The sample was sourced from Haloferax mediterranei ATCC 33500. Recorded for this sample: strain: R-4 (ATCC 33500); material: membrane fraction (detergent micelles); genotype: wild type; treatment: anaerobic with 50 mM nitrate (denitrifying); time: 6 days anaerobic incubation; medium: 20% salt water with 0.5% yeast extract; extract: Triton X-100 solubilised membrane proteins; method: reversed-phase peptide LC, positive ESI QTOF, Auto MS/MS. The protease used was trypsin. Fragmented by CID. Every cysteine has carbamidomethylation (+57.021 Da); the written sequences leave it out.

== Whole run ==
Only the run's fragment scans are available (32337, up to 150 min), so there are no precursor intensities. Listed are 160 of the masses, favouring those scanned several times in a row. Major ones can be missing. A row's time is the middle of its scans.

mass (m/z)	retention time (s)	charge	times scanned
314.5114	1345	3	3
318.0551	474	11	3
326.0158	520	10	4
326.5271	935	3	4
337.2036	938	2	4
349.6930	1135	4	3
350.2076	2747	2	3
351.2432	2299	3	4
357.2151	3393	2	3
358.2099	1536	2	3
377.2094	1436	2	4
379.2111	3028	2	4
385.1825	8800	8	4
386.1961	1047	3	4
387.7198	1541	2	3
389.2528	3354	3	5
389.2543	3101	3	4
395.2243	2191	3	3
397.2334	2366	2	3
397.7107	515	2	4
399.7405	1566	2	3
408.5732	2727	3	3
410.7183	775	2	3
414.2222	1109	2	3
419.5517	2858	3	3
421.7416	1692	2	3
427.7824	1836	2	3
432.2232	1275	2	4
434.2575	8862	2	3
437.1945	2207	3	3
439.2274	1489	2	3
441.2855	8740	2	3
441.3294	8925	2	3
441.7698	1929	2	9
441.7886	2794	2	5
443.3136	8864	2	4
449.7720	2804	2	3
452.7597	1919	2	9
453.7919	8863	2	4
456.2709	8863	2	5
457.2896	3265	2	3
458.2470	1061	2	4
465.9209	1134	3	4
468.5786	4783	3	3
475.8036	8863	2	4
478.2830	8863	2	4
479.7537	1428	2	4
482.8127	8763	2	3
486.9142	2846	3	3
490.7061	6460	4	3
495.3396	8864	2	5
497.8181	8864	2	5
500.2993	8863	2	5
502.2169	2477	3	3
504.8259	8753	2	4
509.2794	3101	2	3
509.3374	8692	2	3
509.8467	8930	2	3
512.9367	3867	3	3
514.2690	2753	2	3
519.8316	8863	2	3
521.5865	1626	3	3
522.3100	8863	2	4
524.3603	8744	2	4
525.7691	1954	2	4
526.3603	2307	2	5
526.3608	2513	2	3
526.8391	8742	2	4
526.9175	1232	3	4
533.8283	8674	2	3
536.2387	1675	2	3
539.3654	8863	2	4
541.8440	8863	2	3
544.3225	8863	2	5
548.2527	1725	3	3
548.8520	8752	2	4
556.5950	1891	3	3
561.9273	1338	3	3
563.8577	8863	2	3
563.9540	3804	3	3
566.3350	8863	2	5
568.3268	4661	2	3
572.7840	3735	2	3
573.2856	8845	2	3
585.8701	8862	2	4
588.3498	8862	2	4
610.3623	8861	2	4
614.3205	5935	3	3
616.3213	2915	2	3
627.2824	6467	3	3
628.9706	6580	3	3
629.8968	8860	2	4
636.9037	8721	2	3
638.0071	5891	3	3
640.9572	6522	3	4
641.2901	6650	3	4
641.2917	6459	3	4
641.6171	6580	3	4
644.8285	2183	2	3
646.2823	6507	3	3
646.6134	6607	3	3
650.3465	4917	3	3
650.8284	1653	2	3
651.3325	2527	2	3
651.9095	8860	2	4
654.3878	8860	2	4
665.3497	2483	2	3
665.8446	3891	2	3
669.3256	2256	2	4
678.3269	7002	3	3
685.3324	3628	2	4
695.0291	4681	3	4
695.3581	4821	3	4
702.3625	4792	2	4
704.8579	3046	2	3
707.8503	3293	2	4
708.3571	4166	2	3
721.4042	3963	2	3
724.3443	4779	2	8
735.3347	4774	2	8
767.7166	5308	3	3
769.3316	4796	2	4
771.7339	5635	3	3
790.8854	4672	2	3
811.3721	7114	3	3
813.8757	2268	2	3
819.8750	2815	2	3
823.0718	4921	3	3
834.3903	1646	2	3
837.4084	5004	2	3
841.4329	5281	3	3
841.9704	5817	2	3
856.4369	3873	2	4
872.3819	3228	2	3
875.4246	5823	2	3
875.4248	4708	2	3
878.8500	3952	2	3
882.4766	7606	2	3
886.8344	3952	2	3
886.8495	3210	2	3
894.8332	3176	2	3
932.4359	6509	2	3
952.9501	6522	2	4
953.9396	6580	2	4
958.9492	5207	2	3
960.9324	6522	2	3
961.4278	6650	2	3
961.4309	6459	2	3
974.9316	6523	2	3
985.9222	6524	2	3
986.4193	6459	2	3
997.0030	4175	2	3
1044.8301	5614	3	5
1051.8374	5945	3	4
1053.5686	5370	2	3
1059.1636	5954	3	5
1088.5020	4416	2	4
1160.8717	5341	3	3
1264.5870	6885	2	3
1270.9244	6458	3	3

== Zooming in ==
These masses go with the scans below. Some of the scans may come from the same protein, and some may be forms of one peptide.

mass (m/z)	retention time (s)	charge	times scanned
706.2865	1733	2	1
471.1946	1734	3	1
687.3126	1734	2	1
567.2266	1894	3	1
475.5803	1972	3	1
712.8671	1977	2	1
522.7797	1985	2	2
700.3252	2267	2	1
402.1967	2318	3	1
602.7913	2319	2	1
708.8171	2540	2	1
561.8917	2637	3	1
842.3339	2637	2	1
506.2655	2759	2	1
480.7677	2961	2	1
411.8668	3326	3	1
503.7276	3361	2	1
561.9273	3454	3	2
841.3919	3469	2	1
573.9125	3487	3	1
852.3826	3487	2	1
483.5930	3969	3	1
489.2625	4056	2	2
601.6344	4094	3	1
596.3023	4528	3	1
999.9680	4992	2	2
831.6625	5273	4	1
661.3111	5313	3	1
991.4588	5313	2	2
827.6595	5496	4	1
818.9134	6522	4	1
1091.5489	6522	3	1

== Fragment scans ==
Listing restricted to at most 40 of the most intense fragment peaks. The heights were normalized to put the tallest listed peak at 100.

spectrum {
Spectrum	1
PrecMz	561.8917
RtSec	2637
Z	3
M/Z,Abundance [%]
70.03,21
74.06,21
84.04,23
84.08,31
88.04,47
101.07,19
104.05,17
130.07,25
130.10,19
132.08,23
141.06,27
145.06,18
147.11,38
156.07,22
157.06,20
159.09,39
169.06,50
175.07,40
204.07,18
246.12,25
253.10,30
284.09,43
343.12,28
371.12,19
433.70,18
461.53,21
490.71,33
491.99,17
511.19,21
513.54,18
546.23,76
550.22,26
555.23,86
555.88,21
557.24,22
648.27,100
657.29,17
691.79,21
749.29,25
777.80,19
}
What it could be:
* EGDSWEDHAYDTMK	very high
Annotated peaks:
147.11 → y1
657.29 → y5
490.71 → y8 2+
555.23 → y9 2+
648.27 → y10 2+
691.79 → y11 2+
461.53 → y11 3+
749.29 → y12 2+
777.80 → y13 2+
546.23 → y9-H2O 2+
169.06 → b2-H2O
284.09 → b3-H2O
371.12 → b4-H2O
555.88 → p-H2O 3+
74.06 → imm(T)
84.04 → imm(E-H2O)
84.08 → imm(K-NH3)
88.04 → imm(D)
104.05 → imm(M)
159.09 → imm(W)

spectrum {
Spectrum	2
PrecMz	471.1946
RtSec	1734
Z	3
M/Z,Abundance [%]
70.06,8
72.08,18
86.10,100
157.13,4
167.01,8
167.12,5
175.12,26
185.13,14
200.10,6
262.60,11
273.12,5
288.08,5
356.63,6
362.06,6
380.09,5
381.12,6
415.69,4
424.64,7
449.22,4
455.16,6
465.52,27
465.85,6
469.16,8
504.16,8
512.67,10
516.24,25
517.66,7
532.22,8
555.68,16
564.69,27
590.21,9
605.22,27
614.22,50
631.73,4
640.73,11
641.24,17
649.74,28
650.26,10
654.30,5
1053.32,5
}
What it could be:
* LAVSDEENPEDR with a calcium ion in place of two protons (+37.947 Da) (unlocalised)	low
Annotated peaks:
175.12 → y1
516.24 → y4
564.69 → y9 2+
614.22 → y10 2+
649.74 → y11 2+
185.13 → b2
273.12 → y2-NH3
512.67 → y8-NH3 2+
555.68 → y9-H2O 2+
605.22 → y10-H2O 2+
640.73 → y11-H2O 2+
641.24 → y11-NH3 2+
167.12 → b2-H2O
465.52 → p-NH3 3+
70.06 → imm(P)
72.08 → imm(V)
86.10 → imm(L/I)

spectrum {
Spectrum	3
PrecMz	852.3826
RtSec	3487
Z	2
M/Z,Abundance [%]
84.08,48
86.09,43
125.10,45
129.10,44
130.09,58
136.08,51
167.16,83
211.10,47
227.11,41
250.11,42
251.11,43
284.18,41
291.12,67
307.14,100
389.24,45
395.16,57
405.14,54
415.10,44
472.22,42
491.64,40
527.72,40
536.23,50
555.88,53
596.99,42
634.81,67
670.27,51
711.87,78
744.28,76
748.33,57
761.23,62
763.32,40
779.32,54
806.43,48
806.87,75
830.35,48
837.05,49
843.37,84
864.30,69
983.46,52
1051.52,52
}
What it could be:
* GSDYLADAPAAETLCK with a sodium ion in place of a proton (+21.982 Da); the site is not settled	very low
Annotated peaks:
307.14 → y2
536.23 → b5
130.09 → y1-NH3
405.14 → b4-H2O
843.37 → p-H2O 2+
84.08 → imm(K-NH3)
86.09 → imm(L/I)
136.08 → imm(Y)

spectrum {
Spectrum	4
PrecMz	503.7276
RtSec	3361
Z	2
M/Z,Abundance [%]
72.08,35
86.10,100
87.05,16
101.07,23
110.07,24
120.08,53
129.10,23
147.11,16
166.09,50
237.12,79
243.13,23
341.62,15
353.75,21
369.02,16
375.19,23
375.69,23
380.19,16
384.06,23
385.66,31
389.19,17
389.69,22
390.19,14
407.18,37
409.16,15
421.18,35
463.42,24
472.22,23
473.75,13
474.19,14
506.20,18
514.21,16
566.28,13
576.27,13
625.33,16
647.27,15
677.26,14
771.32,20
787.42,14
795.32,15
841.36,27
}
What it could be:
* LEHWGM[Oxidation]AF	very high
Annotated peaks:
166.09 → y1
237.12 → y2
243.13 → b2
380.19 → b3
385.66 → b6 2+
841.36 → b7
421.18 → b7 2+
86.10 → imm(L/I)
110.07 → imm(H)
120.08 → imm(F)

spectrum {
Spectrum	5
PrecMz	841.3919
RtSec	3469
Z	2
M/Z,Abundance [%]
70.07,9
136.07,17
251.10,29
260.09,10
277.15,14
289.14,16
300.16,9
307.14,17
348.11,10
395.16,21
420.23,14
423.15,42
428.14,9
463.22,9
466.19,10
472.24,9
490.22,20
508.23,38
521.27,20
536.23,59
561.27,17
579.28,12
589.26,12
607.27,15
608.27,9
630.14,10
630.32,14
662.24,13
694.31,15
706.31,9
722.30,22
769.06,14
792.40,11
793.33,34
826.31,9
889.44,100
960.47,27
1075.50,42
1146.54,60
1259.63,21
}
What it could be:
* GSDYLADAPAAETLCK	very high
Annotated peaks:
307.14 → y2
420.23 → y3
521.27 → y4
792.40 → y7
889.44 → y8
960.47 → y9
1075.50 → y10
1146.54 → y11
1259.63 → y12
630.32 → y12 2+
260.09 → b3
423.15 → b4
536.23 → b5
607.27 → b6
722.30 → b7
793.33 → b8
472.24 → y9-NH3 2+
589.26 → b6-H2O
395.16 → a4
579.28 → a6
300.16 → int. LAD
463.22 → int. DYLA
70.07 → imm(P)
136.07 → imm(Y)

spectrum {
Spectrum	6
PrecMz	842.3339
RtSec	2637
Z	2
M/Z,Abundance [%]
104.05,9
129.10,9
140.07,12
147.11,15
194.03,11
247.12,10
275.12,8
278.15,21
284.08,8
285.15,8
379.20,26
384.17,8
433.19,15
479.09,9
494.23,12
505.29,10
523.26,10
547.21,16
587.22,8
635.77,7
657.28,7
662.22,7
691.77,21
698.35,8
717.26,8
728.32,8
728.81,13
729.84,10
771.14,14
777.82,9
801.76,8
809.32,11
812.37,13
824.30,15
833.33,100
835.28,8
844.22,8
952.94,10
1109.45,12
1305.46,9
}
Same neutral mass as scan 1, in a different charge state and at about the same time. Shared peaks include that scan's y1, y11 2+ and y13 2+.
What it could be:
* EGDSWEDHAYDTMK	very high
Annotated peaks:
147.11 → y1
278.15 → y2
379.20 → y3
494.23 → y4
657.28 → y5
728.32 → y6
433.19 → y7 2+
1109.45 → y9
691.77 → y11 2+
777.82 → y13 2+
1305.46 → b11
129.10 → y1-H2O
284.08 → b3-H2O
833.33 → p-H2O 2+
104.05 → imm(M)

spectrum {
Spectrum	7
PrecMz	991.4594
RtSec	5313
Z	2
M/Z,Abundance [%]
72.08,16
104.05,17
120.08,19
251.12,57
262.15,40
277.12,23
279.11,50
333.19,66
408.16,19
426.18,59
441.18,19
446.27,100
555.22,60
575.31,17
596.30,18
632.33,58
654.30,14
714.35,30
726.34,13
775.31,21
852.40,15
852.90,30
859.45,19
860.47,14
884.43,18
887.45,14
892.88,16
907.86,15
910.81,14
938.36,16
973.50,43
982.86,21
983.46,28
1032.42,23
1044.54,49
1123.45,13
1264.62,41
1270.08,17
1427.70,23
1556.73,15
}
What it could be:
* FMFEYGYANNLGELASR	very high
Annotated peaks:
262.15 → y2
333.19 → y3
446.27 → y4
575.31 → y5
632.33 → y6
859.45 → y8
973.50 → y9
1044.54 → y10
1264.62 → y12
1427.70 → y13
714.35 → y13 2+
1556.73 → y14
852.40 → y15 2+
279.11 → b2
426.18 → b3
555.22 → b4
775.31 → b6
938.36 → b7
1123.45 → b9
251.12 → a2
277.12 → int. FE
408.16 → int. MFE
104.05 → imm(M)
120.08 → imm(F)

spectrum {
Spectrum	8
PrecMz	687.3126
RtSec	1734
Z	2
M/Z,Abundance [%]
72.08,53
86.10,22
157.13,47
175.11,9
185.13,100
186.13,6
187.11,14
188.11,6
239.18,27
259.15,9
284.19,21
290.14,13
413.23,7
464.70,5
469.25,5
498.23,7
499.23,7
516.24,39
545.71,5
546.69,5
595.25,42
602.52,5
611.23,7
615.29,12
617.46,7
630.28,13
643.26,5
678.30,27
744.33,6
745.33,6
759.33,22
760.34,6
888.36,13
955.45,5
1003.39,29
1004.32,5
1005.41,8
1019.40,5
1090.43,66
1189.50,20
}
What it could be:
* LAVSDEENPEDR	very high
Annotated peaks:
290.14 → y2
516.24 → y4
630.28 → y5
759.33 → y6
888.36 → y7
1003.39 → y8
1090.43 → y9
545.71 → y9 2+
1189.50 → y10
595.25 → y10 2+
185.13 → b2
284.19 → b3
615.29 → b6
744.33 → b7
955.45 → b9
498.23 → y4-H2O
157.13 → a2
678.30 → p-H2O 2+
187.11 → int. VS
72.08 → imm(V)
86.10 → imm(L/I)

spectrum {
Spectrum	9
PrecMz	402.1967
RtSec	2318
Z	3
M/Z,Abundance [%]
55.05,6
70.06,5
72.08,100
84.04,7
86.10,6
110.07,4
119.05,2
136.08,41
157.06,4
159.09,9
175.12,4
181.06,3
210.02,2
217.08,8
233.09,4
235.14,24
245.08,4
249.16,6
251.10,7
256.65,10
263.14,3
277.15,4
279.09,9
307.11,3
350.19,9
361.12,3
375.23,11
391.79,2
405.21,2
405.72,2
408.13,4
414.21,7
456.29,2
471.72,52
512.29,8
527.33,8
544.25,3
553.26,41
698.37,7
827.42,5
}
What it could be:
* VYDEWHVTR	very high
Annotated peaks:
175.12 → y1
375.23 → y3
512.29 → y4
256.65 → y4 2+
698.37 → y5
827.42 → y6
414.21 → y6 2+
471.72 → y7 2+
553.26 → y8 2+
263.14 → b2
405.21 → y6-H2O 2+
544.25 → y8-H2O 2+
235.14 → a2
217.08 → int. DE-CO
245.08 → int. DE
72.08 → imm(V)
84.04 → imm(E-H2O)
136.08 → imm(Y)
159.09 → imm(W)

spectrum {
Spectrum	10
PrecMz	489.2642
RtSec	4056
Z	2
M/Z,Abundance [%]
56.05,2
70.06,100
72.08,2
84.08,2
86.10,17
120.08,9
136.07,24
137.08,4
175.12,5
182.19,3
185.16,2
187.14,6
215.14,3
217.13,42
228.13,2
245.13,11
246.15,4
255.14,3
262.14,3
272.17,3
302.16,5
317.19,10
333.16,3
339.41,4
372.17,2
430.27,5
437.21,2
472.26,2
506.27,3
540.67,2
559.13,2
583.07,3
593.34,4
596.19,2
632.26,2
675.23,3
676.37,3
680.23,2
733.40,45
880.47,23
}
What it could be:
* PFGGLSFPR	very high
Annotated peaks:
175.12 → y1
272.17 → y2
506.27 → y4
676.37 → y6
733.40 → y7
880.47 → y8
245.13 → b2
472.26 → b5
255.14 → y2-NH3
217.13 → a2
70.06 → imm(P)
86.10 → imm(L/I)
120.08 → imm(F)

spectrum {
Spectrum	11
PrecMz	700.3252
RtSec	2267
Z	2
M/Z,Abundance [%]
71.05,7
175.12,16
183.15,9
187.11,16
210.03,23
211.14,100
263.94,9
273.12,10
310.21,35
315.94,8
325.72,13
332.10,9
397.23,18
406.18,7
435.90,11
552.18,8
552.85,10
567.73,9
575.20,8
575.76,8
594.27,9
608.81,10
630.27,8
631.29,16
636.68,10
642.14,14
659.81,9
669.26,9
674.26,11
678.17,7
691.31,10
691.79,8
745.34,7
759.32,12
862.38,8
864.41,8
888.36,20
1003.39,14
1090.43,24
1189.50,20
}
Compared with scan 8, this peptide measures about 26.03 Da heavier. The peaks in common include scan 8's y5, y6, y7, y8, y9 and y10. Moved by the same mass: scan 8's b3 to 310.21.
What it could be:
* [Delta:H(2)C(2)]-LAVSDEENPEDR	high
Annotated peaks:
175.12 → y1
630.27 → y5
759.32 → y6
888.36 → y7
1003.39 → y8
1090.43 → y9
1189.50 → y10
211.14 → b2
310.21 → b3
273.12 → y2-NH3
183.15 → a2
691.31 → p-H2O 2+
187.11 → int. VS
332.10 → int. SDE

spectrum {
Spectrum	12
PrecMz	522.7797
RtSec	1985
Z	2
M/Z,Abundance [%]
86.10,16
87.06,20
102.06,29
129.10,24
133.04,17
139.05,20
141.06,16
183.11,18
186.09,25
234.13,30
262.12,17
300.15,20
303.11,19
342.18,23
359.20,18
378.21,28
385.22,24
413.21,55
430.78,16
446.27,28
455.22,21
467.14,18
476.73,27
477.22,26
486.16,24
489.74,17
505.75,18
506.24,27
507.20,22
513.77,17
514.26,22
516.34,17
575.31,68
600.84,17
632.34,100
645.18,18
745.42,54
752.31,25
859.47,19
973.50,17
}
Relative to scan 7, the neutral mass is about 937.36 Da lighter. Recurring here: scan 7's y4, y5, y6, y8 and y9. Moved by the same mass: that scan's b9 to 186.09 (b2 here).
What it could be:
* ANNLGELASR	high
Annotated peaks:
446.27 → y4
575.31 → y5
632.34 → y6
745.42 → y7
859.47 → y8
973.50 → y9
186.09 → b2
413.21 → b4
385.22 → a4
513.77 → p-H2O 2+
514.26 → p-NH3 2+
342.18 → int. NNL
86.10 → imm(L/I)
102.06 → imm(E)

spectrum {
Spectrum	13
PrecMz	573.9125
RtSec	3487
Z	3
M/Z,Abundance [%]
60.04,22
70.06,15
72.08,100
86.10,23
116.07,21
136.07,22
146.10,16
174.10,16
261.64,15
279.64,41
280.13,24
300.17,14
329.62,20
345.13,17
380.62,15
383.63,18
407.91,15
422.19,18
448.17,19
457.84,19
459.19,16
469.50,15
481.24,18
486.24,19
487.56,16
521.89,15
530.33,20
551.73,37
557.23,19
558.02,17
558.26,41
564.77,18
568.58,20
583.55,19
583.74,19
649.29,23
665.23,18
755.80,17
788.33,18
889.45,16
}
What it could be: unknown

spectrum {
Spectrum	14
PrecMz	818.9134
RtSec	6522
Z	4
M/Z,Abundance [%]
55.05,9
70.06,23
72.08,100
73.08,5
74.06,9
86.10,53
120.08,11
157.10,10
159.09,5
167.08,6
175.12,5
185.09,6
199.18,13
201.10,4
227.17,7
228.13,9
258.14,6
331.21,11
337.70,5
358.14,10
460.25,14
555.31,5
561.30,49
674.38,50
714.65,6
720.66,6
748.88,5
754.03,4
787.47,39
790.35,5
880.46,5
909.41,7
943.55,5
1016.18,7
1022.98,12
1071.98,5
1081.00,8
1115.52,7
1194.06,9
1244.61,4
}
What it could be:
* AGVPMEDMEFIQFHPTTLPSTGVLITEGVR	high
Annotated peaks:
175.12 → y1
331.21 → y3
460.25 → y4
561.30 → y5
674.38 → y6
337.70 → y6 2+
787.47 → y7
943.55 → y9
228.13 → b3
1022.98 → b18 2+
1194.06 → b22 2+
157.10 → int. GV
167.08 → int. PS-H2O
185.09 → int. PS
199.18 → int. LI-CO
227.17 → int. LI
258.14 → int. TGV
358.14 → int. PME
555.31 → int. PSTGVL
70.06 → imm(P)
72.08 → imm(V)
74.06 → imm(T)
86.10 → imm(L/I)
120.08 → imm(F)

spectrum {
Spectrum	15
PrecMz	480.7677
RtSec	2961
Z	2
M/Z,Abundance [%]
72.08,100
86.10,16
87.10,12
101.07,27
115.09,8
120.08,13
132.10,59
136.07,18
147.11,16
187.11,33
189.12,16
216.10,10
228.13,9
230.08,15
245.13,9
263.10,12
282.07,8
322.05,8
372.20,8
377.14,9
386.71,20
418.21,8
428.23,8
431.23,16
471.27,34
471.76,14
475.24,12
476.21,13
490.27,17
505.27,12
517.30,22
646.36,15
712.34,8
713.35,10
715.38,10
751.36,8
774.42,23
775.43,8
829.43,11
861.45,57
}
What it could be:
* VSQRPFGGL	very high
Annotated peaks:
132.10 → y1
189.12 → y2
490.27 → y5
646.36 → y6
774.42 → y7
861.45 → y8
431.23 → y8 2+
187.11 → b2
471.27 → b4
715.38 → b6
386.71 → b7 2+
829.43 → b8
228.13 → y3-H2O
471.76 → p-H2O 2+
216.10 → int. SQ
245.13 → int. PF
372.20 → int. SQR
72.08 → imm(V)
86.10 → imm(L/I)
120.08 → imm(F)

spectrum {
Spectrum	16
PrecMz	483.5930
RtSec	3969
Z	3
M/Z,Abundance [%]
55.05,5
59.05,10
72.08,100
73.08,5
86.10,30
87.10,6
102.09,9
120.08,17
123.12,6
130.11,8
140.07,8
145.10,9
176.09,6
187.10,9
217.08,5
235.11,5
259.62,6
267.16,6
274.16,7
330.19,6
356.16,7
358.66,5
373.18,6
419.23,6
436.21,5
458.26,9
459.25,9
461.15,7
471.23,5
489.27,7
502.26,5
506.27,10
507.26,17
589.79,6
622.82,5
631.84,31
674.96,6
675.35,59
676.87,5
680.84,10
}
What it could be: not identified

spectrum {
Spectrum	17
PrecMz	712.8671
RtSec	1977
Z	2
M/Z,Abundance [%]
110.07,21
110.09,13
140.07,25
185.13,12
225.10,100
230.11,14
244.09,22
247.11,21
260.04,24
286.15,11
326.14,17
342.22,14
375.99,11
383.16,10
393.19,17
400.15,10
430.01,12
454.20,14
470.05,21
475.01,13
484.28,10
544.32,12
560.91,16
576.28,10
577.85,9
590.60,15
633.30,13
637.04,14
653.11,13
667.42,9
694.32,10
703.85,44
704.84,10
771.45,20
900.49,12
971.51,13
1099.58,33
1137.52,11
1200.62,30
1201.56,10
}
What it could be:
* SHTGAAEGGINAALR	very high
Annotated peaks:
544.32 → y5
771.45 → y8
900.49 → y9
971.51 → y10
1099.58 → y12
1200.62 → y13
225.10 → b2
383.16 → b4
454.20 → b5
1137.52 → b13
342.22 → y3-NH3
703.85 → p-H2O 2+
185.13 → int. AL
230.11 → int. TGA
244.09 → int. EGG
110.07 → imm(H)

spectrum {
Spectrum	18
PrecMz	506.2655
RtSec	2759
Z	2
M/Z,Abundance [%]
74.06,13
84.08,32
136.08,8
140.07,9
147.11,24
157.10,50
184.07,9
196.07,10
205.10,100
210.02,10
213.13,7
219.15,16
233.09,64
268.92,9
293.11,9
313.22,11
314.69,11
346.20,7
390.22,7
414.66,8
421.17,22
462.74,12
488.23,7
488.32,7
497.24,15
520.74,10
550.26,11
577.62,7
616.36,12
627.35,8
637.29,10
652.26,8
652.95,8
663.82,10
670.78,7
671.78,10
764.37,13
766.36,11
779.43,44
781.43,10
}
What it could be:
* TMYEQLVK	high
Annotated peaks:
147.11 → y1
616.36 → y5
779.43 → y6
390.22 → y6 2+
233.09 → b2
766.36 → b6
74.06 → a1
205.10 → a2
421.17 → int. YEQ
84.08 → imm(K-NH3)
136.08 → imm(Y)

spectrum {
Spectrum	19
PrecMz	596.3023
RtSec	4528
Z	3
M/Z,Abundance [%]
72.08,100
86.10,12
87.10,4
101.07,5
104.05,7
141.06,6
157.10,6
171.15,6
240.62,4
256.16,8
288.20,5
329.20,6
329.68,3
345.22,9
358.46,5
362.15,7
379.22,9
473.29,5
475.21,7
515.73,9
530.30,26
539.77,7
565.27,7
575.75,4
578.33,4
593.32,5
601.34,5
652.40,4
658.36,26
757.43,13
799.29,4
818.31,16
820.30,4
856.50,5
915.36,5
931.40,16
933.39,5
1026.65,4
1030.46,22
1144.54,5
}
What it could be:
* [Carbamyl]-MYEHDVIVVGAGGAGLR	moderate
Annotated peaks:
345.22 → y3
473.29 → y5
530.30 → y6
601.34 → y7
658.36 → y8
757.43 → y9
379.22 → y9 2+
856.50 → y10
818.31 → b6
931.40 → b7
1030.46 → b8
515.73 → b8 2+
565.27 → b9 2+
72.08 → imm(V)
86.10 → imm(L/I)
104.05 → imm(M)

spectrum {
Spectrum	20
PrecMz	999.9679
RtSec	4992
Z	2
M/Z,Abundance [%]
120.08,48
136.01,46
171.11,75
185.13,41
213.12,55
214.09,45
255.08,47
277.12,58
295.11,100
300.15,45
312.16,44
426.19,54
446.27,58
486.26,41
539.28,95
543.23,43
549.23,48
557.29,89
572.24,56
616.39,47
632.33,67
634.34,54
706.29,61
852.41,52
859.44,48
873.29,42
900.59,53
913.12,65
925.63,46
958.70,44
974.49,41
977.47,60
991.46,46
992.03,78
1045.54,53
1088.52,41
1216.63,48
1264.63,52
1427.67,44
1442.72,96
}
What it could be:
* FM[Oxidation]FEYGYANNLGELASR with an M+1 precursor	low
Annotated peaks:
446.27 → y4
632.33 → y6
1264.63 → y12
1427.67 → y13
852.41 → y15 2+
295.11 → b2
557.29 → y5-H2O
120.08 → imm(F)

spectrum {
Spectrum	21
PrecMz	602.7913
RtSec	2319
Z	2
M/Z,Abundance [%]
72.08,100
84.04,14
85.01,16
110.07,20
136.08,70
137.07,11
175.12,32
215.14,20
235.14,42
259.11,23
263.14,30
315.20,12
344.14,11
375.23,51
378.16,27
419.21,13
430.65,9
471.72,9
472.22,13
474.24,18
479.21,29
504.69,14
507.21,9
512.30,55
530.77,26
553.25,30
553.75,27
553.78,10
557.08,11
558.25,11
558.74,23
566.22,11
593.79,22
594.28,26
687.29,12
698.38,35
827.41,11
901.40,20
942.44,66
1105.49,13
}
The same neutral mass as scan 9, at another charge and at about the same time. Shared peaks include that scan's b2, y1, y3, y4, y5, y6, y7 2+ and y8 2+.
What it could be:
* VYDEWHVTR	very high
Annotated peaks:
175.12 → y1
375.23 → y3
512.30 → y4
698.38 → y5
827.41 → y6
942.44 → y7
471.72 → y7 2+
1105.49 → y8
553.25 → y8 2+
263.14 → b2
378.16 → b3
507.21 → b4
235.14 → a2
593.79 → p-H2O 2+
594.28 → p-NH3 2+
72.08 → imm(V)
84.04 → imm(E-H2O)
110.07 → imm(H)
136.08 → imm(Y)

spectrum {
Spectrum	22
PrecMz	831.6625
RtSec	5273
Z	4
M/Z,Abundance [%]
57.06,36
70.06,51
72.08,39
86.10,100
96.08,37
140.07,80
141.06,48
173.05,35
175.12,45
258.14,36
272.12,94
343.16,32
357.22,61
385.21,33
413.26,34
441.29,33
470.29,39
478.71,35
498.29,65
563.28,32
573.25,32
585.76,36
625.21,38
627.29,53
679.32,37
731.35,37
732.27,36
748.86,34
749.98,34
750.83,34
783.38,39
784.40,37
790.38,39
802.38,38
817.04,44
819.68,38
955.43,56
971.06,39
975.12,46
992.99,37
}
What it could be:
* N[Deamidated]GVILATGGLGQVYDHTTNAVANTGDGVAM[Oxidation]AYR	moderate
Annotated peaks:
175.12 → y1
627.29 → y5
783.38 → y7
955.43 → y9
585.76 → y11 2+
173.05 → b2
272.12 → b3
385.21 → b4
498.29 → b5
784.40 → b9
790.38 → b16-NH3 2+
470.29 → a5
72.08 → imm(V)
86.10 → imm(L/I)

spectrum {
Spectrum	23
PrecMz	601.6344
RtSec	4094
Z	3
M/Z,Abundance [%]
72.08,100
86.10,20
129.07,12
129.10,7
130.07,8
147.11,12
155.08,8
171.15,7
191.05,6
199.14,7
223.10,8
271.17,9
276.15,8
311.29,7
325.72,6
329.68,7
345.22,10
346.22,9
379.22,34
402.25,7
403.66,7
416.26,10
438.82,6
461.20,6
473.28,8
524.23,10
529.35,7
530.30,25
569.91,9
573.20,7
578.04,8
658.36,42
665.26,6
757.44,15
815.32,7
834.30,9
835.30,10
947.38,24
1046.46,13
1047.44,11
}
What it could be:
* [Carbamyl]-M[Oxidation]YEHDVIVVGAGGAGLR	moderate
Annotated peaks:
345.22 → y3
416.26 → y4
473.28 → y5
530.30 → y6
658.36 → y8
329.68 → y8 2+
757.44 → y9
379.22 → y9 2+
191.05 → b1
834.30 → b6
947.38 → b7
1046.46 → b8
129.07 → int. GA
199.14 → int. VV
72.08 → imm(V)
86.10 → imm(L/I)

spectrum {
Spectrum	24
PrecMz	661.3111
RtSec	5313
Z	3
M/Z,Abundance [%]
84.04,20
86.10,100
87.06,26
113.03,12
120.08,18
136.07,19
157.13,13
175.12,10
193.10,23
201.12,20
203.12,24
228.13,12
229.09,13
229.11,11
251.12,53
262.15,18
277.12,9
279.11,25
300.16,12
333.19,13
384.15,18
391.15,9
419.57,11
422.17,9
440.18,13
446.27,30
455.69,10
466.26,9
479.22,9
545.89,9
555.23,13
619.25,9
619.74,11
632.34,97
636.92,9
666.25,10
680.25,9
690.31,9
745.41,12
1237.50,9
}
Same neutral mass as scan 7, in a different charge state and at about the same time. Recurring here: scan 7's b2, b4, y2, y3, y4 and y6.
What it could be:
* FMFEYGYANNLGELASR	very high
Annotated peaks:
175.12 → y1
262.15 → y2
333.19 → y3
446.27 → y4
632.34 → y6
745.41 → y7
279.11 → b2
555.23 → b4
1237.50 → b10
251.12 → a2
228.13 → int. NL
229.09 → int. NN
277.12 → int. FE
384.15 → int. YGY
422.17 → int. FEY-H2O
440.18 → int. FEY
84.04 → imm(E-H2O)
86.10 → imm(L/I)
87.06 → imm(N)
120.08 → imm(F)
136.07 → imm(Y)

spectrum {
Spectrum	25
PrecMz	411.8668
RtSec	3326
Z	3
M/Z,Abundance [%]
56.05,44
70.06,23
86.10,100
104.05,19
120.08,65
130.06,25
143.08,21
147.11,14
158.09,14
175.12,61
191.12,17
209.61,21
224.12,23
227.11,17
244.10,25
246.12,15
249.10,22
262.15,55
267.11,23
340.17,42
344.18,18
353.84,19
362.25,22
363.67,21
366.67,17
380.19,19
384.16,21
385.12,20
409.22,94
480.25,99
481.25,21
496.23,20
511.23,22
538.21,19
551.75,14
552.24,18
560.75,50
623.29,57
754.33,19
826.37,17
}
What it could be:
* LEHWGMAFSR	very high
Annotated peaks:
175.12 → y1
262.15 → y2
409.22 → y3
480.25 → y4
496.23 → y8 2+
560.75 → y9 2+
380.19 → b3
623.29 → b5
754.33 → b6
158.09 → y1-NH3
551.75 → y9-H2O 2+
552.24 → y9-NH3 2+
244.10 → int. WG
249.10 → int. EH-H2O
267.11 → int. EH
86.10 → imm(L/I)
104.05 → imm(M)
120.08 → imm(F)

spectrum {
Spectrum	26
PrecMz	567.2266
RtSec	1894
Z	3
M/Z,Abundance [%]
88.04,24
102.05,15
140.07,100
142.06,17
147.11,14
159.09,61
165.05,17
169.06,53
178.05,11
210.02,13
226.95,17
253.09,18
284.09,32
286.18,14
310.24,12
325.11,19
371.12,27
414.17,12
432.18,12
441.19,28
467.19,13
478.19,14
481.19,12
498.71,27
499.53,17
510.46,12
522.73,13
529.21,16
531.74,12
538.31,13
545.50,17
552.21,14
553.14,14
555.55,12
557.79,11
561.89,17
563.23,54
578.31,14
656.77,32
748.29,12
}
Compared with scan 1, this peptide measures about 16.00 Da heavier. The peaks in common include scan 1's y1. Shifted by that mass, divided by the ion's charge: that scan's y8 2+ to 498.71, y9 2+ to 563.23.
What it could be:
* EGDSWEDHAYDTM[Oxidation]K	high
Annotated peaks:
147.11 → y1
441.19 → y7 2+
498.71 → y8 2+
563.23 → y9 2+
748.29 → y12-H2O 2+
169.06 → b2-H2O
284.09 → b3-H2O
371.12 → b4-H2O
102.05 → a1
88.04 → imm(D)
159.09 → imm(W)

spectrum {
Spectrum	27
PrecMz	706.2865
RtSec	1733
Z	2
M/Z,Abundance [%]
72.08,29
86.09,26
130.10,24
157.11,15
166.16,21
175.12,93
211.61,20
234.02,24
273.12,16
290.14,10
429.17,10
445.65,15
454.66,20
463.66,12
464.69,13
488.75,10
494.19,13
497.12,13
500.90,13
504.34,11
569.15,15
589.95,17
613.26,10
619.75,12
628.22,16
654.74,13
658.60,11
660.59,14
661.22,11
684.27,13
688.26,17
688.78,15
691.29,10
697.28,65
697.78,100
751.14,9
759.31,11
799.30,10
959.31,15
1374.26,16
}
What it could be:
* LAVSDEENPEDR + a calcium ion in place of two protons (+37.947 Da) (site open)	very low
Annotated peaks:
175.12 → y1
290.14 → y2
759.31 → y6
157.11 → y1-H2O
273.12 → y2-NH3
613.26 → y5-NH3
697.28 → p-H2O 2+
697.78 → p-NH3 2+
72.08 → imm(V)

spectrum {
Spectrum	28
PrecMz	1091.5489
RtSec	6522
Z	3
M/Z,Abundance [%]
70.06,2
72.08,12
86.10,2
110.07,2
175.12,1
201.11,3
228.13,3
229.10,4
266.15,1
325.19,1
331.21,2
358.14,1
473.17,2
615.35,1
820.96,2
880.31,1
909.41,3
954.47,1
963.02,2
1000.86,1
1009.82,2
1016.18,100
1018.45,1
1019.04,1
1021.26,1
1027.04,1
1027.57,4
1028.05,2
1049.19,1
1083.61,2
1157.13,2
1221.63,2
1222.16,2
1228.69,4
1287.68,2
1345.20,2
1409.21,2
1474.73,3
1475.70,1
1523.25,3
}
The same neutral mass as scan 14, in a different charge state and at about the same time. Shared peaks include scan 14's b3, y1 and y3.
What it could be:
* AGVPMEDMEFIQFHPTTLPSTGVLITEGVR	high
Annotated peaks:
175.12 → y1
331.21 → y3
1228.69 → y12
820.96 → y16 2+
963.02 → y18 2+
1157.13 → y21 2+
1409.21 → y25 2+
1474.73 → y26 2+
1523.25 → y27 2+
228.13 → b3
1027.57 → y10-NH3
358.14 → int. PME
473.17 → int. PMED
70.06 → imm(P)
72.08 → imm(V)
86.10 → imm(L/I)
110.07 → imm(H)

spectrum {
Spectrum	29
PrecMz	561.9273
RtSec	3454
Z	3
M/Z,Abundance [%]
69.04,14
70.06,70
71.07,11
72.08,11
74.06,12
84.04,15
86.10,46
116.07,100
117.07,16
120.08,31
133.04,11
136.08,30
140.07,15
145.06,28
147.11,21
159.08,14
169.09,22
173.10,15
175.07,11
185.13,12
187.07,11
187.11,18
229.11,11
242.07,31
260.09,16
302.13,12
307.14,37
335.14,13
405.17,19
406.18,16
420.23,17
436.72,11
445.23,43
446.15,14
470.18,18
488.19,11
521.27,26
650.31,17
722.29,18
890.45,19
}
What it could be:
* GSDYLADAPAAETLCK with an M+2 precursor	high
Annotated peaks:
147.11 → y1
74.06 → y1 2+
307.14 → y2
420.23 → y3
521.27 → y4
650.31 → y5
445.23 → y8 2+
145.06 → b2
260.09 → b3
722.29 → b7
436.72 → y8-NH3 2+
242.07 → b3-H2O
169.09 → int. AP
185.13 → int. LA
302.13 → int. AET
70.06 → imm(P)
84.04 → imm(E-H2O)
86.10 → imm(L/I)
133.04 → imm(C(cam))
136.08 → imm(Y)
71.07 → imm(P) isotope

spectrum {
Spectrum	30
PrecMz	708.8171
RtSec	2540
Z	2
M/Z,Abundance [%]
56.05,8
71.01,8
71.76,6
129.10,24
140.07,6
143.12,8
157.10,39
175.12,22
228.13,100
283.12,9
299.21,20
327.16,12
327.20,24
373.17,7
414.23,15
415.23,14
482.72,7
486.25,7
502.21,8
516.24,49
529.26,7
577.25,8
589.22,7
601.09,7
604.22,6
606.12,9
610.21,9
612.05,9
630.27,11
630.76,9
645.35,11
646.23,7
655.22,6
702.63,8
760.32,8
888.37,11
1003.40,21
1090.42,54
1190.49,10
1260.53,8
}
Compared with scan 8, this peptide measures about 43.01 Da heavier. The peaks in common include that scan's y4, y5, y7, y8 and y9. Shifted by that mass: scan 8's b2 to 228.13, b3 to 327.20.
What it could be:
* [Carbamyl]-LAVSDEENPEDR	high
Annotated peaks:
175.12 → y1
516.24 → y4
630.27 → y5
888.37 → y7
1003.40 → y8
502.21 → y8 2+
1090.42 → y9
1260.53 → y11
630.76 → y11 2+
157.10 → b1
228.13 → b2
327.20 → b3
414.23 → b4
529.26 → b5
129.10 → a1
299.21 → a3

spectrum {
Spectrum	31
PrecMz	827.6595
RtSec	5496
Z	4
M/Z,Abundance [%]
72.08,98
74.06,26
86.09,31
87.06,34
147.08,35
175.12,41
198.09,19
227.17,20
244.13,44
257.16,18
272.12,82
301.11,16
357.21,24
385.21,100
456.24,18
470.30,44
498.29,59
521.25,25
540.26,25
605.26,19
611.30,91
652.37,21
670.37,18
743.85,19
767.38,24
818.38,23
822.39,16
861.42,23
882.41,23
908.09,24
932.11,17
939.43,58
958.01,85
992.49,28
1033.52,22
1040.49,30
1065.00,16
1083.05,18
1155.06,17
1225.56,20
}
What it could be:
* N[Deamidated]GVILATGGLGQVYDHTTNAVANTGDGVAMAYR	high
Annotated peaks:
175.12 → y1
540.26 → y4
611.30 → y5
767.38 → y7
882.41 → y8
939.43 → y9
1040.49 → y10
1225.56 → y12
272.12 → b3
385.21 → b4
498.29 → b5
670.37 → b7
992.49 → b20 2+
652.37 → b7-H2O
1033.52 → b21-NH3 2+
244.13 → a3
357.21 → a4
470.30 → a5
227.17 → int. IL
72.08 → imm(V)
74.06 → imm(T)
86.09 → imm(L/I)
87.06 → imm(N)

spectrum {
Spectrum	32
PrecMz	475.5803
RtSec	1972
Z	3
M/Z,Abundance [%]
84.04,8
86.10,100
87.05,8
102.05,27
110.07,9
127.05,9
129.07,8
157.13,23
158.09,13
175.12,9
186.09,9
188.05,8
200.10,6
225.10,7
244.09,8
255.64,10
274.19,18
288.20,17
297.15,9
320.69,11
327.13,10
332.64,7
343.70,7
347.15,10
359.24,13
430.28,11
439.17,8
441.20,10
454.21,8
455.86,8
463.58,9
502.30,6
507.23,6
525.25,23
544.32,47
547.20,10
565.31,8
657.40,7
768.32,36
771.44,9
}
The same neutral mass as scan 17, in a different charge state and at about the same time. The peaks in common include scan 17's b2, b5, y5 and y8.
What it could be:
* SHTGAAEGGINAALR	very high
Annotated peaks:
175.12 → y1
288.20 → y2
359.24 → y3
430.28 → y4
544.32 → y5
657.40 → y6
771.44 → y8
225.10 → b2
454.21 → b5
525.25 → b6
768.32 → b9
441.20 → b10 2+
158.09 → y1-NH3
320.69 → y6-NH3 2+
507.23 → b6-H2O
347.15 → b8-H2O 2+
129.07 → int. GA
186.09 → int. NA
200.10 → int. GAA
84.04 → imm(E-H2O)
86.10 → imm(L/I)
102.05 → imm(E)
110.07 → imm(H)

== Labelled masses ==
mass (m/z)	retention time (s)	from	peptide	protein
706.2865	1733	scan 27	LAVSDEENPEDR with a calcium ion in place of two protons (+37.947 Da); the site is not settled (only a guess)	sdhA, if the peptide is right
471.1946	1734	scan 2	LAVSDEENPEDR plus a calcium ion in place of two protons (+37.947 Da), site not determined (only a guess)	sdhA, if the peptide is right
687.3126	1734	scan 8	LAVSDEENPEDR	sdhA
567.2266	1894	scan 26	EGDSWEDHAYDTM[Oxidation]K	sdhA
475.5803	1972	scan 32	SHTGAAEGGINAALR	sdhA
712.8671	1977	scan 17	SHTGAAEGGINAALR	sdhA
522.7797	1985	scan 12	ANNLGELASR	sdhA
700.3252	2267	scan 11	[Delta:H(2)C(2)]-LAVSDEENPEDR	sdhA
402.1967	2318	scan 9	VYDEWHVTR	sdhA
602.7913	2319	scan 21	VYDEWHVTR	sdhA
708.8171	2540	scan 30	[Carbamyl]-LAVSDEENPEDR	sdhA
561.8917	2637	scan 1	EGDSWEDHAYDTMK	sdhA
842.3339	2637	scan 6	EGDSWEDHAYDTMK	sdhA
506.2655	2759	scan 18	TMYEQLVK	sdhA
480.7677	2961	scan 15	VSQRPFGGL	sdhA
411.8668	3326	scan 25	LEHWGMAFSR	sdhA
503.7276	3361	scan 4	LEHWGM[Oxidation]AF	sdhA
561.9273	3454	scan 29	GSDYLADAPAAETLCK with an M+2 precursor	sdhA
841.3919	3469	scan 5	GSDYLADAPAAETLCK	sdhA
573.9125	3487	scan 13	unassigned	-
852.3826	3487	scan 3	GSDYLADAPAAETLCK with a sodium ion in place of a proton (+21.982 Da) (unlocalised) (only a guess)	sdhA, if the peptide is right
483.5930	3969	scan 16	unassigned	-
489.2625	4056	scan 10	PFGGLSFPR	sdhA
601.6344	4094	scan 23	[Carbamyl]-M[Oxidation]YEHDVIVVGAGGAGLR (uncertain)	sdhA, if the peptide is right
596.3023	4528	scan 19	[Carbamyl]-MYEHDVIVVGAGGAGLR (uncertain)	sdhA, if the peptide is right
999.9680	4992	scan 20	FM[Oxidation]FEYGYANNLGELASR with an M+1 precursor (uncertain)	sdhA, if the peptide is right
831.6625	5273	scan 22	N[Deamidated]GVILATGGLGQVYDHTTNAVANTGDGVAM[Oxidation]AYR (uncertain)	sdhA, if the peptide is right
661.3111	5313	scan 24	FMFEYGYANNLGELASR	sdhA
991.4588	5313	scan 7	FMFEYGYANNLGELASR	sdhA
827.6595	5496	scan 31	N[Deamidated]GVILATGGLGQVYDHTTNAVANTGDGVAMAYR	sdhA
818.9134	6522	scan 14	AGVPMEDMEFIQFHPTTLPSTGVLITEGVR	sdhA
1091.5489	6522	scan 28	AGVPMEDMEFIQFHPTTLPSTGVLITEGVR	sdhA

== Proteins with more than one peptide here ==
- Scans 1, 4, 5, 6, 7, 8, 9, 10, 11, 12, 14, 15, 17, 18, 21, 24, 25, 26, 28, 29, 30, 31 and 32: 14 peptides of succinate dehydrogenase (sdhA, I3R8D5). These scans cover residues 40-84, 93-102, 108-120, 135-142, 147-167, 189-251 and 265-281 of its 615 residues. Scans 2, 3, 19, 20, 22, 23 and 27 may belong here too.